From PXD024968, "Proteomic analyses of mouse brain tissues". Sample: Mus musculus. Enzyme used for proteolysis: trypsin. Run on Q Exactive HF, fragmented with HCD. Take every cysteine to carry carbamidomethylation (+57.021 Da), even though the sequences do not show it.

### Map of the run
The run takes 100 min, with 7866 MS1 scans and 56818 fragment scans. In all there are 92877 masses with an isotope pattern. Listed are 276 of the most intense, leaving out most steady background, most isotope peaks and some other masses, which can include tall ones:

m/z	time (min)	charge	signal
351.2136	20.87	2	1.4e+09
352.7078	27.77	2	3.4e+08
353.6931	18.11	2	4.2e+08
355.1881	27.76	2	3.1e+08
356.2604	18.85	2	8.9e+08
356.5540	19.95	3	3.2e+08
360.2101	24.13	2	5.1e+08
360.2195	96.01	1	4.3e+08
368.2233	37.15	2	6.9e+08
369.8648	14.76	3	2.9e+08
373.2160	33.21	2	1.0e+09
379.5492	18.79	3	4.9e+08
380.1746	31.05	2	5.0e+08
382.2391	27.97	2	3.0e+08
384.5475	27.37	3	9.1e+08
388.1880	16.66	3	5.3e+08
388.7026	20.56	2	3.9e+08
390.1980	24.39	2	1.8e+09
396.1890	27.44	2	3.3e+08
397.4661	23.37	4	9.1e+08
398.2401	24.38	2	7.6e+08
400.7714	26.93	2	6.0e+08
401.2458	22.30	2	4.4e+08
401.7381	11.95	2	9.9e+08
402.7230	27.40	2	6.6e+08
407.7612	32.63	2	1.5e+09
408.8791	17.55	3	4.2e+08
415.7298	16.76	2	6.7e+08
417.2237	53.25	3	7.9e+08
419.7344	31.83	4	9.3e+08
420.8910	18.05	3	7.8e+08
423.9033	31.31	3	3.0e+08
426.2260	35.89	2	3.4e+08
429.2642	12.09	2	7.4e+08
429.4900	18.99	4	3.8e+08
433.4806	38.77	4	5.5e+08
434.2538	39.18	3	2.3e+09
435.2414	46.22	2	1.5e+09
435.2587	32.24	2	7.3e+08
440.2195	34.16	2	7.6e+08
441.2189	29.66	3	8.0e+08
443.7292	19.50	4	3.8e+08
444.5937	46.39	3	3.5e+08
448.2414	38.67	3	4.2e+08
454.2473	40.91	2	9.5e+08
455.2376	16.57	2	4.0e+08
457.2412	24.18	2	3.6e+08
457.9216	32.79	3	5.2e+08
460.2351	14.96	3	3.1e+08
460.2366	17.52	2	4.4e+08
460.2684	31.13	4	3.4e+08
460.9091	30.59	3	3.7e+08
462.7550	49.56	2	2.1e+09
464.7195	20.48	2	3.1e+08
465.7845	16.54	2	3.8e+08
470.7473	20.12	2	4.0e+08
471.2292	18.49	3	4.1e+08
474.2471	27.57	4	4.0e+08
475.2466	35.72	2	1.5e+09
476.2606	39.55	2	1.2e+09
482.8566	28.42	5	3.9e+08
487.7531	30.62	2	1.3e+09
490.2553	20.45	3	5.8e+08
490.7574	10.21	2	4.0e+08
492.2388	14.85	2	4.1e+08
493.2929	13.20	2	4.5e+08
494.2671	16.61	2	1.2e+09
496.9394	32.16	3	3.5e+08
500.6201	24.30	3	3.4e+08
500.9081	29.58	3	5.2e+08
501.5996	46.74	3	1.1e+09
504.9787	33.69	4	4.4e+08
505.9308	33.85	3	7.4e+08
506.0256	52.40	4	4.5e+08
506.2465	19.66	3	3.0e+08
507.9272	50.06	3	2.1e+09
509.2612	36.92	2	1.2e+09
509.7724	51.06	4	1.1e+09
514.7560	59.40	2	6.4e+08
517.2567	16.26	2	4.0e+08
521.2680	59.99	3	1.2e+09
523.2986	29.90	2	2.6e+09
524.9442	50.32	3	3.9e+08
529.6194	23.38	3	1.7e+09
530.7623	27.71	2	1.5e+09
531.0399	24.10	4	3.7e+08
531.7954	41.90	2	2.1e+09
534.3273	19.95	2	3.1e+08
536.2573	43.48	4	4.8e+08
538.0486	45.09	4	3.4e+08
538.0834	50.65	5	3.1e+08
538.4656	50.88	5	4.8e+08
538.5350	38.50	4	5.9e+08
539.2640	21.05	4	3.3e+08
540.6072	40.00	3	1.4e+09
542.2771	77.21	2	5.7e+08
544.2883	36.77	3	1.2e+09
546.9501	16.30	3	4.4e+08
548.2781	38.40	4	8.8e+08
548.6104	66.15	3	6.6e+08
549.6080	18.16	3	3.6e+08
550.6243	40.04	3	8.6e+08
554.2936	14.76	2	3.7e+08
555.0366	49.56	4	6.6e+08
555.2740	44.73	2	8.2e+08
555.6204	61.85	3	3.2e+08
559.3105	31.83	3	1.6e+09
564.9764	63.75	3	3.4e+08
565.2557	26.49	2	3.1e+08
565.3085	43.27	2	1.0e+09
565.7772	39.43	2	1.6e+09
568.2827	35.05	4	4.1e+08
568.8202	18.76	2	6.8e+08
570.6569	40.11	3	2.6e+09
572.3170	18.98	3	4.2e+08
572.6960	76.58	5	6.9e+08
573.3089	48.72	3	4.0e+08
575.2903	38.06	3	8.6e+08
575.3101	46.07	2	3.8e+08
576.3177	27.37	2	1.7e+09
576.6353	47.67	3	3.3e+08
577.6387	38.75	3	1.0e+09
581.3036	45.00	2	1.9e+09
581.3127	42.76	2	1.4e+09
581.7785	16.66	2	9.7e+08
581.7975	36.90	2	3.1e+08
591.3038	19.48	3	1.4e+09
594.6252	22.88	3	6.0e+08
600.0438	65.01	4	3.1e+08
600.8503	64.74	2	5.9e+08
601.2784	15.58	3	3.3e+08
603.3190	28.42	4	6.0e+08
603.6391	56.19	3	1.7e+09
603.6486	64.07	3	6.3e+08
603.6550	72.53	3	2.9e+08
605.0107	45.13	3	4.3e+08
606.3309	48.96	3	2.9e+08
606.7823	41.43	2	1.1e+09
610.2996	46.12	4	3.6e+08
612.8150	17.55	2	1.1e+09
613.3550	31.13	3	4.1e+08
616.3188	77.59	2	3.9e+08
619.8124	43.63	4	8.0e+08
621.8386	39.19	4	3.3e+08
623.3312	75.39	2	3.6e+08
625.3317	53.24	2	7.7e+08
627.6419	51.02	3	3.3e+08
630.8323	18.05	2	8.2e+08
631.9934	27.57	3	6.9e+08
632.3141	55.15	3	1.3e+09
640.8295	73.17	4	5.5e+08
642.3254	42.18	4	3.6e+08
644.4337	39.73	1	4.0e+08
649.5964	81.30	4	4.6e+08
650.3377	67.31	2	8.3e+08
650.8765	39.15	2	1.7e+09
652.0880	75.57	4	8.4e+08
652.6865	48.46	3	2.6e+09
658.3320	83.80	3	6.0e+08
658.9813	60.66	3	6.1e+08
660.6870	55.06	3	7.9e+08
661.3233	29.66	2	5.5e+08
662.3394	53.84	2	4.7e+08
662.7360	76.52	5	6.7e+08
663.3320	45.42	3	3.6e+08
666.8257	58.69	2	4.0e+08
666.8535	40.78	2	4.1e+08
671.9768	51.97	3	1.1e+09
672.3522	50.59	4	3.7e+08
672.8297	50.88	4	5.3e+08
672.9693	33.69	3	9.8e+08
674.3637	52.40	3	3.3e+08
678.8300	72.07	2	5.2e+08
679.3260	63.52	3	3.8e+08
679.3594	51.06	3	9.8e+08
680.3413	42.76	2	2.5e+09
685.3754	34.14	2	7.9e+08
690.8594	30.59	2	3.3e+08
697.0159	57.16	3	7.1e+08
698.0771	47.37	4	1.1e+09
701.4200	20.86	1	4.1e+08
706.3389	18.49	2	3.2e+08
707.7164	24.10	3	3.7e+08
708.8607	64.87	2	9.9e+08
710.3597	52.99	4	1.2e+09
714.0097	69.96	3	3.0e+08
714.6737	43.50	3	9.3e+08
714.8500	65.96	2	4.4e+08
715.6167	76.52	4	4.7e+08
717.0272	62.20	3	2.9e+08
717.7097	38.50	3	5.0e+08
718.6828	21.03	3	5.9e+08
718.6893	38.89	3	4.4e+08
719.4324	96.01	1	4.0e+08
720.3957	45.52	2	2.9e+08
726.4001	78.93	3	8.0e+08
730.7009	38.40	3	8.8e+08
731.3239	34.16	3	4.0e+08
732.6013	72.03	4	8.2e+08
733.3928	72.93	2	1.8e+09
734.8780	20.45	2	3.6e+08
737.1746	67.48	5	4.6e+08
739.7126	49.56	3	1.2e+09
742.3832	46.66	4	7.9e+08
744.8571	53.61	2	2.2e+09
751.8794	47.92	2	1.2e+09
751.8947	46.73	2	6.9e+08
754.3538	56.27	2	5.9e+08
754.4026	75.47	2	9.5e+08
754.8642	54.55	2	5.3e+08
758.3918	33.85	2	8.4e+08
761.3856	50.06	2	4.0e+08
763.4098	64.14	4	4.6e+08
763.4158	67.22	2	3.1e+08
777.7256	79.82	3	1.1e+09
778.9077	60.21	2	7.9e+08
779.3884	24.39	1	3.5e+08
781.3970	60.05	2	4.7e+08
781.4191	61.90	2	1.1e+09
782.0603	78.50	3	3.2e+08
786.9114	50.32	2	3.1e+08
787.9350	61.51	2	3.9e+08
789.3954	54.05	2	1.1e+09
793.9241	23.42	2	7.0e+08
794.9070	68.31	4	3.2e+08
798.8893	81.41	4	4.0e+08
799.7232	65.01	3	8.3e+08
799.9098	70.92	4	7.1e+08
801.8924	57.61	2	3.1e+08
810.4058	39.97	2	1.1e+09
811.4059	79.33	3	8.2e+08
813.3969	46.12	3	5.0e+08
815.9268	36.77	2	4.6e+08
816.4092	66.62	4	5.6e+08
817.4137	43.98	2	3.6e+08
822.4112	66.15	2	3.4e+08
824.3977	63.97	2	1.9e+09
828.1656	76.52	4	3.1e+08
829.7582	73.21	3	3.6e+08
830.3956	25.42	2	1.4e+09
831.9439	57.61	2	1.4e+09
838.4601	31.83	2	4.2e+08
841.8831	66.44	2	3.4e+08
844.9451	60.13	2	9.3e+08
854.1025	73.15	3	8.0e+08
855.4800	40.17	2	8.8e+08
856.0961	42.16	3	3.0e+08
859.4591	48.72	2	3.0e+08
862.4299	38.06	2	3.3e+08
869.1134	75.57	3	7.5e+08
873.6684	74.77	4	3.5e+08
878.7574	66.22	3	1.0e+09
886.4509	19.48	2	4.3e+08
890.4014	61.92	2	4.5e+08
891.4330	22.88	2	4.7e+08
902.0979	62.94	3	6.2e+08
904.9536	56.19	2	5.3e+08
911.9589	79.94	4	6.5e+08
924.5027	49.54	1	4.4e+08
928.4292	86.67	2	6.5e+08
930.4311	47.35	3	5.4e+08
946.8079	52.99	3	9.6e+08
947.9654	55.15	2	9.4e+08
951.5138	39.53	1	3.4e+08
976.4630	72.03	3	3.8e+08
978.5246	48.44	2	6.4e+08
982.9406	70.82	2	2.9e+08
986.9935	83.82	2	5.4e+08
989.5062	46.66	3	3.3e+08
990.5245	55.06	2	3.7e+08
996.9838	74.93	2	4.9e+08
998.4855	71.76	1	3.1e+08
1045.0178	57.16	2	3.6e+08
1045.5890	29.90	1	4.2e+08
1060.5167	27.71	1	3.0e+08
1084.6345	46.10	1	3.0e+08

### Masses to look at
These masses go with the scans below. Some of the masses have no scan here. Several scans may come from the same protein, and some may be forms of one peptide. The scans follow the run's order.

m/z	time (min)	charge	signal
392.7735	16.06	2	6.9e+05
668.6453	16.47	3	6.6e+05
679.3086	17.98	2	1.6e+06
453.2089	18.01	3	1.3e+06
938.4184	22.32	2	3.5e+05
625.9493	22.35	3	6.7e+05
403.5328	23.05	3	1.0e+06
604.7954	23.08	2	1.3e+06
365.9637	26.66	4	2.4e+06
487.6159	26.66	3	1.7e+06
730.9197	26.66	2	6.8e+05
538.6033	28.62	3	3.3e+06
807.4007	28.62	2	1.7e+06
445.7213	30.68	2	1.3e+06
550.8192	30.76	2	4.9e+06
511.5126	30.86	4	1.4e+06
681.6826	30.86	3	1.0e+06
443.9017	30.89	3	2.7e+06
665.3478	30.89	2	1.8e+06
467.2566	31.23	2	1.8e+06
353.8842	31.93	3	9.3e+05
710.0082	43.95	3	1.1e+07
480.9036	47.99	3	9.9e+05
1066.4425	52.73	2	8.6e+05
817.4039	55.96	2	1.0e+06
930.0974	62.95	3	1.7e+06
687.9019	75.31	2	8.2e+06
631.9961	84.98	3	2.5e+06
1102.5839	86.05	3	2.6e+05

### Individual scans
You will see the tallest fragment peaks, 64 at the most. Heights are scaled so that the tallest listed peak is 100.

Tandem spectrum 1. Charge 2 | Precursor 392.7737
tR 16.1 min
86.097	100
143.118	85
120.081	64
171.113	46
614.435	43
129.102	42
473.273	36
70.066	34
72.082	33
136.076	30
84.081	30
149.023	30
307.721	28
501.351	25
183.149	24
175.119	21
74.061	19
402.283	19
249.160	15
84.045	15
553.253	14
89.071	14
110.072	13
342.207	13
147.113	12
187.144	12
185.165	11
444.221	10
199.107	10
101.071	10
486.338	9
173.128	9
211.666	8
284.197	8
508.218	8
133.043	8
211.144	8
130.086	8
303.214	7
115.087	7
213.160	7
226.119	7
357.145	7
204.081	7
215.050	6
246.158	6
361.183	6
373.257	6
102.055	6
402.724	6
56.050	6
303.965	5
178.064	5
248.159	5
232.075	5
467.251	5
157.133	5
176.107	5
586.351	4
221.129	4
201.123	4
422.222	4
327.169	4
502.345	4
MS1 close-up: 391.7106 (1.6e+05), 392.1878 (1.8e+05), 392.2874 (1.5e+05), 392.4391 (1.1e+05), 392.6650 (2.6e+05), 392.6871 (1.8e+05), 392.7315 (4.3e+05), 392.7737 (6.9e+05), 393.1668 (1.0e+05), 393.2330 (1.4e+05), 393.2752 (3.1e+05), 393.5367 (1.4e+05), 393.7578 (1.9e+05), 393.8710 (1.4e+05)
Assigned peaks: 72.08 -> immonium V; 84.08 -> immonium K-NH3; 86.10 -> immonium L/I; 129.10 -> y1-H2O+; 130.09 -> y1-NH3+; 143.12 -> a2+; 147.11 -> y1+; 171.11 -> b2+; 284.20 -> b3+; 303.21 -> y2+; 307.72 -> y5++; 402.28 -> y3+; 501.35 -> y4+; 614.44 -> y5+
Rank 1: AVLVVRK (secure, 99%)
Source protein: Obscurin (Obscn, A2AAJ9)

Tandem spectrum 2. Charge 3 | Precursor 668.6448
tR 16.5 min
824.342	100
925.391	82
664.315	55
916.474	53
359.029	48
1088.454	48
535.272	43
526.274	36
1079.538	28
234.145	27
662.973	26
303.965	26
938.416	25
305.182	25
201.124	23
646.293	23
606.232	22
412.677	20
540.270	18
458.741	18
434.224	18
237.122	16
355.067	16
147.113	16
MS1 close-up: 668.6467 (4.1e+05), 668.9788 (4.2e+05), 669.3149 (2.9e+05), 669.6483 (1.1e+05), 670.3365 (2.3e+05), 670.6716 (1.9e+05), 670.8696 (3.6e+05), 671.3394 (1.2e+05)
Assigned peaks: 147.11 -> y1+; 201.12 -> int SL; 234.15 -> y2+; 305.18 -> y3+; 412.68 -> y7++; 434.22 -> y4+; 458.74 -> b9++; 535.27 -> y5+; 540.27 -> b10++; 662.97 -> precursor-NH3+++; 664.32 -> y6+; 824.34 -> y7+; 916.47 -> b9+; 925.39 -> y8+; 938.42 -> y17++; 1079.54 -> b10+; 1088.45 -> y9+
Rank 1: KASLKDSGEYTCETEASK (secure, 99%)
Source protein: Obscurin (Obscn, A2AAJ9)

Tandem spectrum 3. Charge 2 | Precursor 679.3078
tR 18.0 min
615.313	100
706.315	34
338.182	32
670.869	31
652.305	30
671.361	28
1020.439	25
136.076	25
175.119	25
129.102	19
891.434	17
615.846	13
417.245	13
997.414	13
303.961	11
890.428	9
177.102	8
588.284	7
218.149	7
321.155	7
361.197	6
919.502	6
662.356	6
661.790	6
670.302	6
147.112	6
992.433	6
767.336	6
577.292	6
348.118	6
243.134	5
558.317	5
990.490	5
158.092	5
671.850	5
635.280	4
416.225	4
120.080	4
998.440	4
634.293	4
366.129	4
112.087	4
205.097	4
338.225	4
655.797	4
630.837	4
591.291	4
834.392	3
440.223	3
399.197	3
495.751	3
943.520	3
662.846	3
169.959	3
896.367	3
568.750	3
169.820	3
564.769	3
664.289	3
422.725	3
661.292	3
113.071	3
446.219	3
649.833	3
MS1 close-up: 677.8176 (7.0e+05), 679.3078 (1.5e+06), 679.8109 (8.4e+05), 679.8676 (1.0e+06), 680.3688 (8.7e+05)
Assigned peaks: 112.09 -> immonium R-NH3; 120.08 -> immonium F; 136.08 -> immonium Y; 158.09 -> y1-NH3+; 175.12 -> y1+; 177.10 -> a2+; 205.10 -> b2+; 321.16 -> y2-NH3+; 338.18 -> y2+; 361.20 -> b3+; 568.75 -> y9-NH3++; 591.29 -> b5+; 634.29 -> y5-H2O+; 635.28 -> y5-NH3+; 652.31 -> y5+; 670.30 -> precursor-H2O++; 706.32 -> b6+; 767.34 -> y6+; 896.37 -> y7+; 997.41 -> y8+; 1020.44 -> b9+
Rank 1: GFRTEDQGEYR (secure, 99%)
Source protein: Obscurin (Obscn, A2AAJ9)

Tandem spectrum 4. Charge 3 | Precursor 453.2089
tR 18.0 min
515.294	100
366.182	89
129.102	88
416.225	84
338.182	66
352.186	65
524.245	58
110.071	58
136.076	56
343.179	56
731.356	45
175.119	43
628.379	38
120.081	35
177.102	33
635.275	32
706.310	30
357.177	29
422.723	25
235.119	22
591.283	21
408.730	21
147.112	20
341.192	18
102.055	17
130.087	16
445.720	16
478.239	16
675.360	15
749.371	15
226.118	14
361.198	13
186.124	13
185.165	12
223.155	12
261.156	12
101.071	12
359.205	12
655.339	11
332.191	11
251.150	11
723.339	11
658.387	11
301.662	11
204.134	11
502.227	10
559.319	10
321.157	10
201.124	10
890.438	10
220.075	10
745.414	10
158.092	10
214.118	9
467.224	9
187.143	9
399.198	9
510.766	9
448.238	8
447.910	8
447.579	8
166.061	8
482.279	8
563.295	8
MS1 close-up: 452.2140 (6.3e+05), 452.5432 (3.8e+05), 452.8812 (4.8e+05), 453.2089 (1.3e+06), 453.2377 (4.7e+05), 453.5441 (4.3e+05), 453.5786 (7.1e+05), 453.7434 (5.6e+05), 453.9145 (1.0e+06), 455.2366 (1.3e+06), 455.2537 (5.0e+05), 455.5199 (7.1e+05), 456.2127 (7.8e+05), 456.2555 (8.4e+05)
Same neutral mass as scan 3, at another charge and at about the same time. The peaks in common include that scan's b3+, b5+, b6+, y1+ and y2+.
Assigned peaks: 101.07 -> immonium Q; 102.06 -> immonium E; 120.08 -> immonium F; 136.08 -> immonium Y; 158.09 -> y1-NH3+; 175.12 -> y1+; 177.10 -> a2+; 321.16 -> y2-NH3+; 338.18 -> y2+; 361.20 -> b3+; 467.22 -> y3+; 502.23 -> int RTED; 524.25 -> y4+; 563.30 -> a5+; 591.28 -> b5+; 635.28 -> y5-NH3+; 706.31 -> b6+
Rank 1: GFRTEDQGEYR (secure, 99%)
Source protein: Obscurin (Obscn, A2AAJ9)

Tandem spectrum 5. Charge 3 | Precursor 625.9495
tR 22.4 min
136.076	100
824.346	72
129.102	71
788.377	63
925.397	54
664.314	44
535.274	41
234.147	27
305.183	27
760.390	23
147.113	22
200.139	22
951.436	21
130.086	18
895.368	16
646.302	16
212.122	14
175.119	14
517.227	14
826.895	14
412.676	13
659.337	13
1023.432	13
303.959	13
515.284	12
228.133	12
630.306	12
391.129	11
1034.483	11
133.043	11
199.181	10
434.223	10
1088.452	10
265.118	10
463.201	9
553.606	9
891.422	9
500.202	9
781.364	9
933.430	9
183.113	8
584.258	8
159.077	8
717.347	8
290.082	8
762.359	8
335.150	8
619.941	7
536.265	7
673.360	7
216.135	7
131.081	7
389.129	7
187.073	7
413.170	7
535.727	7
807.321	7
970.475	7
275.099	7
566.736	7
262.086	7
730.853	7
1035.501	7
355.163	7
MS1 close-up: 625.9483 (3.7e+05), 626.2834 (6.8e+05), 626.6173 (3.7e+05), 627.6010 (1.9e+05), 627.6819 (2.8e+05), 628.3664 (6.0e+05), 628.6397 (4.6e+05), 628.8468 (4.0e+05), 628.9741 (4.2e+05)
Against scan 2, the neutral mass is about 128.09 Da lighter. Recurring here: that scan's y3+, y4+, y5+, y6+, y7+, y7++, y8+ and y9+. Shifted by that mass: scan 2's b9+ to 788.38 (b8+ here), b10+ to 951.44 (b9+ here).
Assigned peaks: 129.10 -> y1-H2O+; 130.09 -> y1-NH3+; 131.08 -> a2+; 133.04 -> immonium C(cam); 136.08 -> immonium Y; 147.11 -> y1+; 159.08 -> b2+; 187.07 -> int GE; 216.14 -> y2-H2O+; 234.15 -> y2+; 262.09 -> int TC; 265.12 -> int YT; 290.08 -> int CE; 305.18 -> y3+; 389.13 -> int DSGE; 391.13 -> int TCE; 412.68 -> y7++; 434.22 -> y4+; 463.20 -> y8++; 515.28 -> b5+; 535.27 -> y5+; 535.73 -> y9-H2O++; 619.94 -> precursor-H2O+++; 646.30 -> y6-H2O+; 659.34 -> b7+; 664.31 -> y6+; 760.39 -> a8+; 788.38 -> b8+; 807.32 -> y7-NH3+; 824.35 -> y7+; 925.40 -> y8+; 933.43 -> b9-H2O+; 951.44 -> b9+; 1034.48 -> b10-H2O+; 1088.45 -> y9+
Rank 1: ASLKDSGEYTCETEASK (secure, 99%)
Source protein: Obscurin (Obscn, A2AAJ9)

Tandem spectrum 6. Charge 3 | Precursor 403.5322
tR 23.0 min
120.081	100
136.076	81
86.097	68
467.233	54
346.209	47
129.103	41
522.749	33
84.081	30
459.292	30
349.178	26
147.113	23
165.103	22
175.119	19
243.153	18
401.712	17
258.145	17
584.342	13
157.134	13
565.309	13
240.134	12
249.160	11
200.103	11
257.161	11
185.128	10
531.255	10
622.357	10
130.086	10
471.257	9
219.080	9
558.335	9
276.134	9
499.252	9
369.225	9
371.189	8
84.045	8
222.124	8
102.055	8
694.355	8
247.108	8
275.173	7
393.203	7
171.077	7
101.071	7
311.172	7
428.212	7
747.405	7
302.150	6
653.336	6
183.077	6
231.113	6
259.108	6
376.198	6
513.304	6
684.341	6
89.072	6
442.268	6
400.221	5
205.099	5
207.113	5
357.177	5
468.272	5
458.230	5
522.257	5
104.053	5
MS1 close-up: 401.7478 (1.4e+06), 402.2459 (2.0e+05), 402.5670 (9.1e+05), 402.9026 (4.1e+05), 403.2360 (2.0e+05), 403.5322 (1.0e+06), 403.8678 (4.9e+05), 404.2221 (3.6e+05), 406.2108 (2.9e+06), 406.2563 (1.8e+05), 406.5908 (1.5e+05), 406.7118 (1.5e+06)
Assigned peaks: 84.05 -> immonium E-H2O; 101.07 -> immonium Q; 102.06 -> immonium E; 104.05 -> immonium M; 120.08 -> immonium F; 175.12 -> y1+; 243.15 -> y4++; 259.11 -> b2-NH3+; 276.13 -> b2+; 393.20 -> y7-NH3++; 401.71 -> y7++; 458.23 -> y8-H2O++; 467.23 -> y8++; 468.27 -> y4-NH3+; 522.26 -> y9-H2O++; 522.75 -> y9-NH3++; 684.34 -> y6-NH3+
Rank 1: FQMTSEGPRR (secure, 99%)
Source protein: Obscurin (Obscn, A2AAJ9)
Probably mixed in: IKEAAAYIAQK, 3+, precursor 402.57. Ions: 147.11 -> y1+; 275.17 -> y2+; 346.21 -> y3+; 442.27 -> b4+; 459.29 -> y4+; 513.30 -> b5+; 584.34 -> b6+; 622.36 -> y5+; 747.41 -> b7+

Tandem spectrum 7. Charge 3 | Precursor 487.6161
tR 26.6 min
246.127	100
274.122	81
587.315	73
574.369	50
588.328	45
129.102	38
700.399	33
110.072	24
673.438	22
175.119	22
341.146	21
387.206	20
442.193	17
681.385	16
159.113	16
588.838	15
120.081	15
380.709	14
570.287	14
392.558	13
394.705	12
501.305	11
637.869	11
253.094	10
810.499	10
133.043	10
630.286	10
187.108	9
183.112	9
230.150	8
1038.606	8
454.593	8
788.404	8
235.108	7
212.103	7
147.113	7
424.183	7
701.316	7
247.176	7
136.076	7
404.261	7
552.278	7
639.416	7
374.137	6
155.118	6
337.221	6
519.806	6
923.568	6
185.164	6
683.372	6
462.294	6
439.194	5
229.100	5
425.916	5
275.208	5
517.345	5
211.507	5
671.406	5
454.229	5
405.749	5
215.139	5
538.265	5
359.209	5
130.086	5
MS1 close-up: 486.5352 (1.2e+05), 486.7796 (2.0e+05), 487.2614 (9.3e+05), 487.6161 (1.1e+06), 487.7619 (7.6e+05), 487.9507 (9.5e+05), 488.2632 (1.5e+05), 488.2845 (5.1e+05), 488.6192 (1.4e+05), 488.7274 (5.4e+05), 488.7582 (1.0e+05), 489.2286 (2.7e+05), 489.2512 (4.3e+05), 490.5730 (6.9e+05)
Assigned peaks: 110.07 -> immonium H; 159.11 -> a2+; 175.12 -> y1+; 187.11 -> b2+; 337.22 -> y6++; 392.56 -> y10+++; 394.71 -> b7++; 404.26 -> y3+; 405.75 -> y7++; 439.19 -> int SVHD; 454.59 -> y12+++; 462.29 -> y8++; 517.35 -> y4+; 519.81 -> y9++; 538.27 -> b5+; 574.37 -> y5+; 588.33 -> y10++; 637.87 -> y11++; 673.44 -> y6+; 681.39 -> y12++; 788.40 -> b7+; 810.50 -> y7+; 923.57 -> y8+; 1038.61 -> y9+
Rank 1: VSVHDLHVGITKR (secure, 99%)
Source protein: Obscurin (Obscn, A2AAJ9)

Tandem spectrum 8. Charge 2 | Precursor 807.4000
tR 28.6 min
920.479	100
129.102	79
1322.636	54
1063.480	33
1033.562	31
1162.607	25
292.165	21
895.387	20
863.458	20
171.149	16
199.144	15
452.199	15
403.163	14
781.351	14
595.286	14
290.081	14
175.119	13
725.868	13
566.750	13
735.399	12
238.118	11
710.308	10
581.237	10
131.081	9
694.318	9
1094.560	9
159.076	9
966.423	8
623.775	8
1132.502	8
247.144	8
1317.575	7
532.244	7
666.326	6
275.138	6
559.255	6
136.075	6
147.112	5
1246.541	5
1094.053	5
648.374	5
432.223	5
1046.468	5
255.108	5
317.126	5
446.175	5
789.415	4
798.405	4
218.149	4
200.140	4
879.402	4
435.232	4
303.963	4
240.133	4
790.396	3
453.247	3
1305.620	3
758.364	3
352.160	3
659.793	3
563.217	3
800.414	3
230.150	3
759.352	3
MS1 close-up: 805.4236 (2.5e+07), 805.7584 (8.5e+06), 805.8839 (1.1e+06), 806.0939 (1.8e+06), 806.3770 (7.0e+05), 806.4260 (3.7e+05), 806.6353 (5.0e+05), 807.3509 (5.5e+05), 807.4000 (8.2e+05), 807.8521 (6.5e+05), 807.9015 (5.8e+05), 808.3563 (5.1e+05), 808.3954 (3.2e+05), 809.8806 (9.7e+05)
Assigned peaks: 131.08 -> int AS-CO; 136.08 -> immonium Y; 159.08 -> int AS; 175.12 -> y1+; 275.14 -> b2-NH3+; 290.08 -> int CE; 292.17 -> b2+; 403.16 -> int CEI; 452.20 -> b3+; 581.24 -> b4+; 666.33 -> a5+; 694.32 -> b5+; 725.87 -> y14++; 735.40 -> y7+; 789.42 -> y8-NH3+; 863.46 -> y9+; 879.40 -> b8+; 920.48 -> y10+; 1033.56 -> y11+; 1162.61 -> y12+; 1305.62 -> y13-NH3+; 1322.64 -> y13+
Rank 1: YKCEIGGASSSSIVR (secure, 99%)
Source protein: Obscurin (Obscn, A2AAJ9)

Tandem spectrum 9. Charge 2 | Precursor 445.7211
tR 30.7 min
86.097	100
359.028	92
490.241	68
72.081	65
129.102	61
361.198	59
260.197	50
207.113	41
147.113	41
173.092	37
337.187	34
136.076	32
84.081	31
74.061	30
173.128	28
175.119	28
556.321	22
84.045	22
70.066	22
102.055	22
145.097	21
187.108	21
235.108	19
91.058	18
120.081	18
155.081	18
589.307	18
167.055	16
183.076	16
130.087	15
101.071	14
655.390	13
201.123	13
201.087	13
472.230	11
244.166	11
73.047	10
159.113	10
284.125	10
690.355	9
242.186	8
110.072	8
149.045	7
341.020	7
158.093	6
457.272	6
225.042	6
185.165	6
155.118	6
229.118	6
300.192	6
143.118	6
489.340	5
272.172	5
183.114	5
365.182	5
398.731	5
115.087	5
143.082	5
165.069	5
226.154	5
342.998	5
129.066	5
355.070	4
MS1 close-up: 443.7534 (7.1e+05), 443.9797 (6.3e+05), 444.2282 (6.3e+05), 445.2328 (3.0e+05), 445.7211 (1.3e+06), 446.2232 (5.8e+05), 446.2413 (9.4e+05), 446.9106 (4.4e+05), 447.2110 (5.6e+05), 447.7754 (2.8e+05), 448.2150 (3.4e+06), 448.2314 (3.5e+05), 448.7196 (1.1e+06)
Assigned peaks: 72.08 -> immonium V; 74.06 -> immonium T; 84.05 -> immonium E-H2O; 102.06 -> a1+; 158.09 -> y1-NH3+; 173.09 -> a2+; 175.12 -> y1+; 183.08 -> b2-H2O+; 201.09 -> b2+; 284.13 -> b3-H2O+; 361.20 -> y2+; 472.23 -> y3-H2O+; 490.24 -> y3+; 589.31 -> y4+; 690.36 -> y5+
Rank 1: EATVEWR (secure, 99%)
Source protein: Obscurin (Obscn, A2AAJ9)

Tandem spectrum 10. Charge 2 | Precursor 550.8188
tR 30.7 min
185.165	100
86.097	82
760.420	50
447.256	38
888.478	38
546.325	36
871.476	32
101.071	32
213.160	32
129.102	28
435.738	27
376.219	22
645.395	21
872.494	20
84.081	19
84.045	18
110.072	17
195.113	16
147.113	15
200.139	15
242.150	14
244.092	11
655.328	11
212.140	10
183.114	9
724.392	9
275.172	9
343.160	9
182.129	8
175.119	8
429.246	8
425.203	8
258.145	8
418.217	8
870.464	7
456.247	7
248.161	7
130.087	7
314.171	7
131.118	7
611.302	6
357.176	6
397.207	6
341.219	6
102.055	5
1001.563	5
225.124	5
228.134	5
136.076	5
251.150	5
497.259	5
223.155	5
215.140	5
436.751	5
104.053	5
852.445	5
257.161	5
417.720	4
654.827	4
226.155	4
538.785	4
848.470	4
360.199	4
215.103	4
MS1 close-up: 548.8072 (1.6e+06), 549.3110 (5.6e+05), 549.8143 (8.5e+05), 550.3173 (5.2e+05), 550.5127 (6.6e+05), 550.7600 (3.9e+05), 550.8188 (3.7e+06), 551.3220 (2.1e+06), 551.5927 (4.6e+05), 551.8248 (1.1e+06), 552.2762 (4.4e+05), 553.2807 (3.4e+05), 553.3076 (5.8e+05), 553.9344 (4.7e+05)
Assigned peaks: 84.05 -> immonium Q-NH3; 84.08 -> immonium K-NH3; 86.10 -> immonium L/I; 101.07 -> immonium Q; 129.10 -> y1-H2O+; 130.09 -> y1-NH3+; 147.11 -> y1+; 185.17 -> a2+; 213.16 -> b2+; 215.10 -> int DV; 242.15 -> int LQ; 244.09 -> int QD; 257.16 -> y2-H2O+; 258.15 -> y2-NH3+; 275.17 -> y2+; 314.17 -> int DVV; 341.22 -> b3+; 343.16 -> int QDV; 357.18 -> int LQD; 376.22 -> y3+; 429.25 -> y4-H2O+; 435.74 -> y8-H2O++; 447.26 -> y4+; 456.25 -> b4+; 546.33 -> y5+; 645.40 -> y6+; 760.42 -> y7+; 870.46 -> y8-H2O+; 888.48 -> y8+; 1001.56 -> y9+
Rank 1: VLQDVVATQK (secure, 99%)
Source protein: Obscurin (Obscn, A2AAJ9)

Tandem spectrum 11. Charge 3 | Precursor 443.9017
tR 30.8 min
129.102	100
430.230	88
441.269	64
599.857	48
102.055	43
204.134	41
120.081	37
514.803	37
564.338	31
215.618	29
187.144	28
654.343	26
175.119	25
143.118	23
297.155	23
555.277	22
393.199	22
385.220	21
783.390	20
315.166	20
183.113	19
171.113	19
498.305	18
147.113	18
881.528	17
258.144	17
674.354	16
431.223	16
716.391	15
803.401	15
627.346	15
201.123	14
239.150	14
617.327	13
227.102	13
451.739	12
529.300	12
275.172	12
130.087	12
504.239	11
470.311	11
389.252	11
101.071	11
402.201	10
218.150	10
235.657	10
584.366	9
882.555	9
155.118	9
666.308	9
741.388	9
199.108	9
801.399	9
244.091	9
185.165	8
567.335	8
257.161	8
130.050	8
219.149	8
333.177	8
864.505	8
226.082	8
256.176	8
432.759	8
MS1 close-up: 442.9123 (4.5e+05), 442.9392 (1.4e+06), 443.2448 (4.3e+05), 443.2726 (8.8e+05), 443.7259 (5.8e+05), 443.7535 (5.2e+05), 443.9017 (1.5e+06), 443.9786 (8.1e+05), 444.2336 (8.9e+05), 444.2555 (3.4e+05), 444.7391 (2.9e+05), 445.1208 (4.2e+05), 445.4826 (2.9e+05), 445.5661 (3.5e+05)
Assigned peaks: 102.06 -> a1+; 129.10 -> y1-H2O+; 130.09 -> y1-NH3+; 147.11 -> y1+; 204.13 -> y2+; 215.62 -> y4++; 315.17 -> y3-H2O+; 333.18 -> y3+; 430.23 -> y4+; 529.30 -> y5+; 555.28 -> b5-H2O+; 654.34 -> b6-H2O+; 783.39 -> b7-H2O+; 801.40 -> b7+
Rank 1: ESLKDVEVPEGK (probable, 90%)
Source protein: Obscurin (Obscn, A2AAJ9)

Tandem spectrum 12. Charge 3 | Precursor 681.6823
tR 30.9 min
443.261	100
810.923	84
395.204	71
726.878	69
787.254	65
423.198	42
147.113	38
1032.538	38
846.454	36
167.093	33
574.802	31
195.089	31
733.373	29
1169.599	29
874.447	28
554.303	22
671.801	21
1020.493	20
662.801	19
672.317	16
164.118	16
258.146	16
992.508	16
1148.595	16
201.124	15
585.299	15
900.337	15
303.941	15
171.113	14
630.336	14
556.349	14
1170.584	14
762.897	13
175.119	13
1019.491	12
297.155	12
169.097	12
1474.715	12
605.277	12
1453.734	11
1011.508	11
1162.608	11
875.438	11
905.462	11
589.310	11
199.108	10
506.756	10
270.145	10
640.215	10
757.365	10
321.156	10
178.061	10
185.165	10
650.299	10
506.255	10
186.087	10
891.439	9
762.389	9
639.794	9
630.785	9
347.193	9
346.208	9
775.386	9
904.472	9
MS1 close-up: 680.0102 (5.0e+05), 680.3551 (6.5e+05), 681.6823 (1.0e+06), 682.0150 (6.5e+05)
Assigned peaks: 147.11 -> y1+; 201.12 -> a2+; 258.15 -> a3+; 347.19 -> y3+; 395.20 -> a4+; 423.20 -> b4+; 506.26 -> b10++; 506.76 -> b10++ 13C; 585.30 -> y9++; 589.31 -> int PAPSVH; 605.28 -> y5+; 726.88 -> y12++; 733.37 -> y6+; 757.37 -> b8-H2O+; 762.39 -> y13++; 762.90 -> y13++ 13C; 810.92 -> y14++; 846.45 -> y7+; 874.45 -> b9+; 875.44 -> b16-H2O++; 1011.51 -> b10+; 1032.54 -> y8+; 1169.60 -> y9+
Rank 1: VEGHPAPSVHWLKEEAEK (secure, 99%)
Source protein: Obscurin (Obscn, A2AAJ9)

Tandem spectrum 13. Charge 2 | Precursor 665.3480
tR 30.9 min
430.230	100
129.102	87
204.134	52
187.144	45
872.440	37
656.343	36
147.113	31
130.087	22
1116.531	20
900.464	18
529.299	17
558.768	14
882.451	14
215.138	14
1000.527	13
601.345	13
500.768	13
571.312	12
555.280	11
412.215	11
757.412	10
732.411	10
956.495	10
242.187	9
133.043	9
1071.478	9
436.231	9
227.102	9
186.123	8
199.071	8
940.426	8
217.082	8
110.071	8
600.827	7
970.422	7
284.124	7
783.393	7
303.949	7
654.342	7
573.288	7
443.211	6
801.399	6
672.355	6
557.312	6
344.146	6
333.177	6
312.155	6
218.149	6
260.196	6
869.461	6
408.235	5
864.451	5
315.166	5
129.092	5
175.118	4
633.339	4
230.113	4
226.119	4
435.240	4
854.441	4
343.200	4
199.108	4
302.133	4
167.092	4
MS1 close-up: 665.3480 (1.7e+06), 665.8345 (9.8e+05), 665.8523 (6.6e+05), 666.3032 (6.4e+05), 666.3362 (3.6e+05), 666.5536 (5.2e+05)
The same neutral mass as scan 11, at another charge and at about the same time. Recurring here: that scan's b7+, y1+, y2+, y3+, y4+ and y5+.
Assigned peaks: 129.10 -> y1-H2O+; 130.09 -> y1-NH3+; 147.11 -> y1+; 186.12 -> y2-H2O+; 199.07 -> b2-H2O+; 199.11 -> int PE-CO; 204.13 -> y2+; 217.08 -> b2+; 227.10 -> int PE; 242.19 -> int LK; 284.12 -> int PEG; 312.16 -> b3-H2O+; 315.17 -> y3-H2O+; 333.18 -> y3+; 343.20 -> int KDV; 344.15 -> int DVE; 412.22 -> y4-H2O+; 430.23 -> y4+; 443.21 -> int DVEV; 500.77 -> y9++; 529.30 -> y5+; 555.28 -> b5-H2O+; 557.31 -> y10++; 573.29 -> b5+; 600.83 -> y11++; 654.34 -> b6-H2O+; 656.34 -> precursor-H2O++; 672.36 -> b6+; 757.41 -> y7+; 783.39 -> b7-H2O+; 801.40 -> b7+; 872.44 -> y8+; 882.45 -> b8-H2O+; 900.46 -> b8+; 1000.53 -> y9+
Rank 1: ESLKDVEVPEGK (secure, 99%)
Source protein: Obscurin (Obscn, A2AAJ9)

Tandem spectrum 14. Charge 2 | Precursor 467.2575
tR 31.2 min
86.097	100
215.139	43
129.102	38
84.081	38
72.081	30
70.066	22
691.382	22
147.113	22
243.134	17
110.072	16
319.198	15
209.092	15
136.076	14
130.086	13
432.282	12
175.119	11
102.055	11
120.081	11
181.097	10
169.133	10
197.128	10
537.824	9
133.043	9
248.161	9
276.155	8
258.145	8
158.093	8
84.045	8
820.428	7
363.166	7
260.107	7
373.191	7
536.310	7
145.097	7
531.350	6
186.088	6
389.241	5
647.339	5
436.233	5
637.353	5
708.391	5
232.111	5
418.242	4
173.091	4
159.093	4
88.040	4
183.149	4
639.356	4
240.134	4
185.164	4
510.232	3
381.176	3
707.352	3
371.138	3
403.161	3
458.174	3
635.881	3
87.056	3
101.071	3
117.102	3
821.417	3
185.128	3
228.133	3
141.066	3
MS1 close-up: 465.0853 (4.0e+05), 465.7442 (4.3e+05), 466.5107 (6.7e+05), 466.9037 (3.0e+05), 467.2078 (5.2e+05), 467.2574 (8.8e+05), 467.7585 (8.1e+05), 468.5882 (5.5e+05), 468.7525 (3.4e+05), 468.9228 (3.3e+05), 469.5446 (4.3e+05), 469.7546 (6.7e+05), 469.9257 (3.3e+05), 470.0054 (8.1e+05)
Assigned peaks: 72.08 -> immonium V; 84.05 -> immonium E-H2O; 84.08 -> immonium K-NH3; 86.10 -> immonium L/I; 102.06 -> immonium E; 129.10 -> y1-H2O+; 130.09 -> y1-NH3+; 133.04 -> immonium C(cam); 145.10 -> int AT-CO; 147.11 -> y1+; 173.09 -> int AT; 185.13 -> int LA; 215.14 -> a2+; 232.11 -> int CV-CO; 243.13 -> b2+; 248.16 -> y2+; 260.11 -> int CV; 319.20 -> y3+; 373.19 -> int CVL; 403.16 -> b3+; 432.28 -> y4+; 531.35 -> y5+; 691.38 -> y6+; 820.43 -> y7+
Rank 1: LECVLATK (secure, 99%)
Source protein: Obscurin (Obscn, A2AAJ9)

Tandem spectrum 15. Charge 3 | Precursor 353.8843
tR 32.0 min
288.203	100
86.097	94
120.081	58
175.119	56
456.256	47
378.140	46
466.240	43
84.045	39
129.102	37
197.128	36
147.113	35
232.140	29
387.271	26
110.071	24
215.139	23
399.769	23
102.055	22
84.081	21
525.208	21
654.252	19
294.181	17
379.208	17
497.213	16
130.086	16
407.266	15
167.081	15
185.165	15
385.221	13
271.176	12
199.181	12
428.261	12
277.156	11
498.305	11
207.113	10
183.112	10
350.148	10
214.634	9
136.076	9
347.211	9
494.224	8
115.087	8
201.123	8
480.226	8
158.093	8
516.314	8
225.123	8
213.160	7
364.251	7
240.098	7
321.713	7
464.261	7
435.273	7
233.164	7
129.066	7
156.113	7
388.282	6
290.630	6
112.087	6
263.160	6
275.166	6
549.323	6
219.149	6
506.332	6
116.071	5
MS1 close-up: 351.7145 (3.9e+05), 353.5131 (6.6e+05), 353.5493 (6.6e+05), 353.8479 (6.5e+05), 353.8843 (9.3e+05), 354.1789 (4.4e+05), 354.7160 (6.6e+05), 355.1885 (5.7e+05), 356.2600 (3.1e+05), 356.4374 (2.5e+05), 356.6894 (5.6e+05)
Assigned peaks: 84.05 -> immonium E-H2O; 84.08 -> immonium K-NH3; 86.10 -> immonium L/I; 102.06 -> immonium E; 112.09 -> immonium R-NH3; 120.08 -> b2-NH3++; 129.10 -> y1-H2O+; 130.09 -> y1-NH3+; 147.11 -> y1+; 277.16 -> b5++; 294.18 -> y2+; 385.22 -> b3+; 407.27 -> y3+; 428.26 -> a4+; 456.26 -> b4+; 506.33 -> y4+
Rank 1: VREAPVLFK at M+1 (secure, 99%)
Source protein: Obscurin (Obscn, A2AAJ9)

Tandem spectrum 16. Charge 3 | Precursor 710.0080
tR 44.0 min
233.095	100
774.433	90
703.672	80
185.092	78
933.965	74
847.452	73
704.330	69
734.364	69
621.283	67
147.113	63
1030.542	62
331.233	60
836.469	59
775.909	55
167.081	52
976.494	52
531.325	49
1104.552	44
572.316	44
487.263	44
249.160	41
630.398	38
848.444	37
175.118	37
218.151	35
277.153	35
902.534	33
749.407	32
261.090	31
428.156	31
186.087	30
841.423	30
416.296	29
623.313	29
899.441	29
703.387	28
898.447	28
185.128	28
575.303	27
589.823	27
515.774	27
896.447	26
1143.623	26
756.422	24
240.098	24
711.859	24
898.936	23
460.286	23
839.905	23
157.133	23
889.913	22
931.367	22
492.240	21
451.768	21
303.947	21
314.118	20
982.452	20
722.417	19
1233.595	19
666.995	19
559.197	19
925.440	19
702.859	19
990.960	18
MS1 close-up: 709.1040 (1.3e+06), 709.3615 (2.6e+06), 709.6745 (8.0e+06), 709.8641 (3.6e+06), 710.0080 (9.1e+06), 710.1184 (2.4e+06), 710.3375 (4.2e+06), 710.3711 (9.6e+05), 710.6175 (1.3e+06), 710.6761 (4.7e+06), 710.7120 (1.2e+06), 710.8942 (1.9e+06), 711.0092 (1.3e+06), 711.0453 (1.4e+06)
Assigned peaks: 175.12 -> y1+; 460.29 -> y4+; 703.67 -> precursor-H2O+++; 749.41 -> y7+
Rank 1: FTEGLRN[+0.9840]EEATEGTMATLR at M+1 (outside chance, 30%); or FTEGLRNEEATEGTMATLR at M+2 (outside chance, 15%)
Source protein: Obscurin (Obscn, A2AAJ9), if the peptide is right

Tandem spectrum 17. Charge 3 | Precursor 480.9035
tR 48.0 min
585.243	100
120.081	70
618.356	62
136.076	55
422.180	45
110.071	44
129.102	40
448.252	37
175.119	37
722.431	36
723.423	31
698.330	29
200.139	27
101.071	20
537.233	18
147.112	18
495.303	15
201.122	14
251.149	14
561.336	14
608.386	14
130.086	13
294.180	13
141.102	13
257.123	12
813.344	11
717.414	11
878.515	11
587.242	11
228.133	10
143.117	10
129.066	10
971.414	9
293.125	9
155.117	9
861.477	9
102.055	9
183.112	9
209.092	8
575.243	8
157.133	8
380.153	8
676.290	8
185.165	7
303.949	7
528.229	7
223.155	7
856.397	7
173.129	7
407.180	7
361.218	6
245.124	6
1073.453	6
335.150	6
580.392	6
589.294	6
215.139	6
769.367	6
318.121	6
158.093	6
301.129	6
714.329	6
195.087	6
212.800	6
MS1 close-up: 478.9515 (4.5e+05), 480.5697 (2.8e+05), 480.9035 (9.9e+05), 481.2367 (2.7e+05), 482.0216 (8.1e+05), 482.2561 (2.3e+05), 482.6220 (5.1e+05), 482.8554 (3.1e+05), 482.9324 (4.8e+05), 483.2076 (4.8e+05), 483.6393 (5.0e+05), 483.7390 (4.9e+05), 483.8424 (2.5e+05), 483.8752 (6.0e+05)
Assigned peaks: 101.07 -> a2+; 129.07 -> b2+; 136.08 -> immonium Y; 158.09 -> y1-NH3+; 175.12 -> y1+; 257.12 -> b3+; 293.13 -> y4++; 318.12 -> y2-NH3+; 335.15 -> y2+; 422.18 -> y3+; 585.24 -> y4+; 698.33 -> y5+; 769.37 -> y6+; 856.40 -> y7+; 971.41 -> y8+
Rank 1: GAQVLDSAIYSCR at M+1 (secure, 99%)
Source protein: Obscurin (Obscn, A2AAJ9)

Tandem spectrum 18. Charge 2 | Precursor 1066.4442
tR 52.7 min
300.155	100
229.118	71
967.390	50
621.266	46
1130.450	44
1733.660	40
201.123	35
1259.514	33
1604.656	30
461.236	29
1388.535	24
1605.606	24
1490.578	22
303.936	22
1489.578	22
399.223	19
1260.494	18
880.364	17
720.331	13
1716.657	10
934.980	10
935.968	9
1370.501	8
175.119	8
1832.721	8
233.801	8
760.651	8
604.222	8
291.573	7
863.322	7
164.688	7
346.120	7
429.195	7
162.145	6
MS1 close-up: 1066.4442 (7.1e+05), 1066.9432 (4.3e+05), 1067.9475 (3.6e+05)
Assigned peaks: 201.12 -> a2+; 229.12 -> b2+; 300.16 -> b3+; 399.22 -> b4+; 461.24 -> y4+; 621.27 -> y5+; 720.33 -> y6+; 863.32 -> y7-NH3+; 880.36 -> y7+; 967.39 -> y8+; 1130.45 -> y9+; 1259.51 -> y10+; 1388.54 -> y11+; 1489.58 -> y12+; 1490.58 -> y12+ 13C; 1716.66 -> y14-NH3+; 1733.66 -> y14+; 1832.72 -> y15+
Rank 1: DLAVEDTEEYSCVCGQEK (secure, 99%)
Source protein: Obscurin (Obscn, A2AAJ9)

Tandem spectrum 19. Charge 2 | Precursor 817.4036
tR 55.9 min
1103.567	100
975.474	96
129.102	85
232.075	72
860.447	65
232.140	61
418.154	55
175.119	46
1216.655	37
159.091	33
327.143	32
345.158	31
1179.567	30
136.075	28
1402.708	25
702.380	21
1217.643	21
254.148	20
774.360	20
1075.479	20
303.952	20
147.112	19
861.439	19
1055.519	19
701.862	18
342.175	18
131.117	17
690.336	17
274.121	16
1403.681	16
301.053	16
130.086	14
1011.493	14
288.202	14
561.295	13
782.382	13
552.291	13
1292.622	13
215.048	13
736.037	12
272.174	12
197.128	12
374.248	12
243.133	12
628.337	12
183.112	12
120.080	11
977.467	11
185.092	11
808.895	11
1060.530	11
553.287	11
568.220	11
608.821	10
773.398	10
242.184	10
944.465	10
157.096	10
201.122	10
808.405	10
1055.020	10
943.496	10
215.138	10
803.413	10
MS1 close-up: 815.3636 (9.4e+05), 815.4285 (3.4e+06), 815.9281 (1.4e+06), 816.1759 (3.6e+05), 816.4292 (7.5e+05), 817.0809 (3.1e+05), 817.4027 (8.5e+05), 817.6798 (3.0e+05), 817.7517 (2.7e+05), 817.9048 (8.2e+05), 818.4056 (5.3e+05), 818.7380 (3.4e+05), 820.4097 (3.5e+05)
Assigned peaks: 159.09 -> immonium W; 175.12 -> y1+; 197.13 -> int LT-H2O; 215.14 -> int LT; 232.08 -> b2+; 232.14 -> y2+; 242.18 -> int LK; 243.13 -> int IE; 418.15 -> b3+; 552.29 -> y10++; 561.30 -> y5+; 690.34 -> y6+; 701.86 -> y12++; 774.36 -> b6+; 808.41 -> precursor-H2O++; 808.90 -> precursor-NH3++; 860.45 -> y8+; 944.47 -> b8+; 975.47 -> y9+; 1103.57 -> y10+; 1216.66 -> y11+
Rank 1: ACWLKDGIELTDGR (secure, 99%)
Source protein: Obscurin (Obscn, A2AAJ9)

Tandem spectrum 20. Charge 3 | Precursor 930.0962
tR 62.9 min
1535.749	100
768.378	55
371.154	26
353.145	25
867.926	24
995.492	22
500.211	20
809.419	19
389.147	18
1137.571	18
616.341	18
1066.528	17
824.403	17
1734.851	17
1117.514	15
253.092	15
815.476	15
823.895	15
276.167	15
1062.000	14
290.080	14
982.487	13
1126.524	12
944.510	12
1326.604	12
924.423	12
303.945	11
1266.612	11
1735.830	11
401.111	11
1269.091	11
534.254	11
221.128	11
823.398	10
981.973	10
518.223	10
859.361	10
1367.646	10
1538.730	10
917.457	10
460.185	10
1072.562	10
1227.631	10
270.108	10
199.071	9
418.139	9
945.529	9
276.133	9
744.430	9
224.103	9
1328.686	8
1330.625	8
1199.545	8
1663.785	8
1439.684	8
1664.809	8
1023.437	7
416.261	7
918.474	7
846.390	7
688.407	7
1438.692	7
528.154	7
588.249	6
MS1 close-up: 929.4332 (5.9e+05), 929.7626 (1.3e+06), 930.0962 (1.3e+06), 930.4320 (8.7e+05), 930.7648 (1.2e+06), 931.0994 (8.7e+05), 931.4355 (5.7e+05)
Assigned peaks: 199.07 -> b2-H2O+; 270.11 -> b3-H2O+; 276.13 -> int FQ; 276.17 -> y2+; 290.08 -> int CE; 371.15 -> b4-H2O+; 389.15 -> int CEV; 418.14 -> int QCE; 460.19 -> int CEVA; 518.22 -> b5-H2O+; 534.25 -> y4+; 768.38 -> y13++; 809.42 -> y6+; 823.40 -> y14-H2O++; 823.90 -> y14-NH3++; 824.40 -> y14-NH3++ 13C; 867.93 -> y15++; 917.46 -> y16++; 981.97 -> y17++; 995.49 -> y7+; 1062.00 -> y18++; 1066.53 -> y8+; 1117.51 -> y19-NH3++; 1137.57 -> y9+; 1199.55 -> y20++; 1266.61 -> y10+; 1367.65 -> y11+; 1438.69 -> y12+; 1439.68 -> y12+ 13C; 1535.75 -> y13+; 1663.79 -> y14+; 1734.85 -> y15+
Rank 1: ESATFQCEVAQPATEAAWFKEETR at M+2 (probable, 95%); or ESATFQ[+0.9840]CEVAQPATEAAWFKEETR at M+1 (outside chance, 5%)
Source protein: Obscurin (Obscn, A2AAJ9)

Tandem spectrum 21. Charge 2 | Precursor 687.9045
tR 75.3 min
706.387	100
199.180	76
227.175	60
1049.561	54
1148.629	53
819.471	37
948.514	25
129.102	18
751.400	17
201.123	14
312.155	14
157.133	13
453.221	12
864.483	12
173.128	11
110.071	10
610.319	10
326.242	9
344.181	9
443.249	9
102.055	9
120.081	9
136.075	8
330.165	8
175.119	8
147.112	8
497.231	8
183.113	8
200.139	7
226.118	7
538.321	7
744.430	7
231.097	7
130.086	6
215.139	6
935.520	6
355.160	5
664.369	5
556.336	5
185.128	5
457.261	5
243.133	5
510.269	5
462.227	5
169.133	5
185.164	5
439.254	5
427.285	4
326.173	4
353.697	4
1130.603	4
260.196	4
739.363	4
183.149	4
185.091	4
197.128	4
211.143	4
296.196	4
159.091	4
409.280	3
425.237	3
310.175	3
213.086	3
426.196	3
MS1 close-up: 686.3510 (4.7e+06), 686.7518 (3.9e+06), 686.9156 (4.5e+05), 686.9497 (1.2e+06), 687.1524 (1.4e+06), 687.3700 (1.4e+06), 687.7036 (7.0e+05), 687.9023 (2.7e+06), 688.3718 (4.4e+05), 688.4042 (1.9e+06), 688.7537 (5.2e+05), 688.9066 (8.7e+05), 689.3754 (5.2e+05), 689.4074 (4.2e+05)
Assigned peaks: 102.06 -> immonium E; 120.08 -> immonium F; 169.13 -> int PV-CO; 173.13 -> int VT-CO; 175.12 -> y1+; 183.11 -> int VT-H2O; 183.15 -> int LP-CO; 197.13 -> int PV; 199.18 -> a2+; 201.12 -> int VT; 211.14 -> int LP; 213.09 -> int TE-H2O; 215.14 -> int EL-CO; 227.18 -> b2+; 231.10 -> int TE; 243.13 -> int EL; 312.16 -> int VTE-H2O; 326.17 -> int TEL-H2O; 326.24 -> b3+; 330.17 -> int VTE; 344.18 -> int TEL; 353.70 -> y6++; 409.28 -> b4-H2O+; 439.25 -> int ELPV; 443.25 -> int IVTE; 510.27 -> y4+; 538.32 -> b5-H2O+; 556.34 -> b5+; 706.39 -> y6+; 819.47 -> y7+; 948.51 -> y8+; 1049.56 -> y9+; 1148.63 -> y10+
Rank 1: LIVTELPVSFTR (secure, 99%)
Source protein: Obscurin (Obscn, A2AAJ9)
Probably mixed in: ALPQEAAIETTAISSSMVIK, 3+, precursor 687.37. Ions: 147.11 -> y1+; 185.13 -> b2+; 260.20 -> y2+; 610.32 -> b6+; 664.37 -> y6+; 751.40 -> y7+; 864.48 -> y8+; 935.52 -> y9+

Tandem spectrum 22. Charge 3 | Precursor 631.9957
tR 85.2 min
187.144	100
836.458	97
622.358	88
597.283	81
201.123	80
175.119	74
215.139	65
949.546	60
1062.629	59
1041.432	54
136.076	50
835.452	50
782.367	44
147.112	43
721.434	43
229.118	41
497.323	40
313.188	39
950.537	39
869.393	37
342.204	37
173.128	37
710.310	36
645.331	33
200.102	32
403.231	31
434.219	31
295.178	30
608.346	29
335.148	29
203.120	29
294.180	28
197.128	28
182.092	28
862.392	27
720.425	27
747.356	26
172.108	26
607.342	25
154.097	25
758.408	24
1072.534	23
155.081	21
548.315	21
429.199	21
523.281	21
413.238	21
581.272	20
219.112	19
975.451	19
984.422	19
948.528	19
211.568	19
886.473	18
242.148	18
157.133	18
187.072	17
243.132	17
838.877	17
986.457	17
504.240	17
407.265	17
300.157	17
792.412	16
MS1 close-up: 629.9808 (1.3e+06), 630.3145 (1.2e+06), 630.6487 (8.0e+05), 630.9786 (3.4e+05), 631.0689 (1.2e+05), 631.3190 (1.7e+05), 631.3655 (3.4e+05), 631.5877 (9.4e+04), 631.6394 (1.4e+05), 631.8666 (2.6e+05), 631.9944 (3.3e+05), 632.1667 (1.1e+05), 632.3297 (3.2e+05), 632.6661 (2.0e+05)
Assigned peaks: 136.08 -> immonium Y; 175.12 -> y1+; 187.14 -> a2+; 197.13 -> b2-H2O+; 215.14 -> b2+; 242.15 -> int ALG; 300.16 -> int DLA; 335.15 -> y2+; 342.20 -> int ILD; 413.24 -> int LDLA; 434.22 -> y3+; 597.28 -> y4+; 782.37 -> y6+; 869.39 -> y7+; 984.42 -> y8+; 1041.43 -> y9+
Rank 1: LTILDLALGDSGQYVCR (secure, 99%)
Source protein: Obscurin (Obscn, A2AAJ9)

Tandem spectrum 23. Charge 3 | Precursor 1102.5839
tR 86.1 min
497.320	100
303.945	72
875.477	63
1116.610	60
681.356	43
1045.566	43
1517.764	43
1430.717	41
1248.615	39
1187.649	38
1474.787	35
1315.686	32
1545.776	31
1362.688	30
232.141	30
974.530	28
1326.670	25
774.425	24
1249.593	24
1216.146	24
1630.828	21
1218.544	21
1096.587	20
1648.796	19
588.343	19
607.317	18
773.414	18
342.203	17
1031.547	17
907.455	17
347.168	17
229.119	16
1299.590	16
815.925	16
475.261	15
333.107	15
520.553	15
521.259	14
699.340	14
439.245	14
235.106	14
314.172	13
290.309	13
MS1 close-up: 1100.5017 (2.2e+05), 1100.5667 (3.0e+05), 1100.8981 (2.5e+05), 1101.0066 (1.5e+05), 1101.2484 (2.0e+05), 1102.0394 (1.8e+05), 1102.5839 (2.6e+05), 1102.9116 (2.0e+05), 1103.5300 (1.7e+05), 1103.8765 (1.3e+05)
Assigned peaks: 229.12 -> b2+; 232.14 -> y2+; 314.17 -> int LAE; 342.20 -> b3+; 347.17 -> y3+; 475.26 -> y4+; 588.34 -> y5+; 681.36 -> b12++; 773.41 -> b14++; 774.43 -> y6+; 815.93 -> y15++; 875.48 -> y7+; 907.46 -> y17-NH3++; 974.53 -> y8+; 1045.57 -> y9+; 1116.61 -> y10+; 1187.65 -> y11+; 1248.62 -> b11+; 1315.69 -> y12+; 1430.72 -> y13+; 1474.79 -> b13+; 1517.76 -> y14+; 1630.83 -> y15+
Rank 1: EVLAQLHEEAQLLAELSDQAAAVTWLKDGR at M+1 (secure, 98%)
Source protein: Obscurin (Obscn, A2AAJ9)

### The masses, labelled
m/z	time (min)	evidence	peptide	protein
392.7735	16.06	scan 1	AVLVVRK	Obscn
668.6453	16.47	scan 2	KASLKDSGEYTCETEASK	Obscn
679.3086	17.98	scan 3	GFRTEDQGEYR	Obscn
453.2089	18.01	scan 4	GFRTEDQGEYR	Obscn
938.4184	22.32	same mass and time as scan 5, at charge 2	ASLKDSGEYTCETEASK	Obscn
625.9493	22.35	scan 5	ASLKDSGEYTCETEASK	Obscn
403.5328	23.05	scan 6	FQMTSEGPRR	Obscn
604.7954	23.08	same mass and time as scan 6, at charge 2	FQMTSEGPRR	Obscn
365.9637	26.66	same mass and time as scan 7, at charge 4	VSVHDLHVGITKR	Obscn
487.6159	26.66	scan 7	VSVHDLHVGITKR	Obscn
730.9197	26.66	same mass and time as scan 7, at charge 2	VSVHDLHVGITKR	Obscn
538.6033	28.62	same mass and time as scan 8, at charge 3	YKCEIGGASSSSIVR	Obscn
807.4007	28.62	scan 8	YKCEIGGASSSSIVR	Obscn
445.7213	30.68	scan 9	EATVEWR	Obscn
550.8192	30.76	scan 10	VLQDVVATQK	Obscn
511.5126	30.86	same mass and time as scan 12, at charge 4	VEGHPAPSVHWLKEEAEK	Obscn
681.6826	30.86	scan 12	VEGHPAPSVHWLKEEAEK	Obscn
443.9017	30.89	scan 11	ESLKDVEVPEGK	Obscn
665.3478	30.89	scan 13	ESLKDVEVPEGK	Obscn
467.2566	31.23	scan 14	LECVLATK	Obscn
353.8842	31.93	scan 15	VREAPVLFK at M+1	Obscn
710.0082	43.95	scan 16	FTEGLRN[+0.9840]EEATEGTMATLR at M+1 (only a guess)	Obscn, if the peptide is right
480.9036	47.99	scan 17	GAQVLDSAIYSCR at M+1	Obscn
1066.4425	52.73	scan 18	DLAVEDTEEYSCVCGQEK	Obscn
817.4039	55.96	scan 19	ACWLKDGIELTDGR	Obscn
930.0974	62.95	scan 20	ESATFQCEVAQPATEAAWFKEETR at M+2	Obscn
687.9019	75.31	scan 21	LIVTELPVSFTR	Obscn
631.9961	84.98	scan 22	LTILDLALGDSGQYVCR	Obscn
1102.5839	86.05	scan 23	EVLAQLHEEAQLLAELSDQAAAVTWLKDGR at M+1	Obscn

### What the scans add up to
- Scans 1, 2, 3, 4, 5, 6, 7, 8, 9, 10, 11, 12, 13, 14, 15, 17, 18, 19, 20, 21, 22 and 23: 20 peptides of Obscurin (Obscn, A2AAJ9). These scans cover residues 66-82, 346-369, 713-742, 2213-2225, 2287-2296, 2416-2424, 2592-2613, 3161-3173, 3313-3336, 3597-3611, 3621-3632, 4421-4427, 4718-4735, 5632-5642, 5866-5873, 5878-5891 and 6343-6360 of its 8886 residues. Scan 16 may belong here too.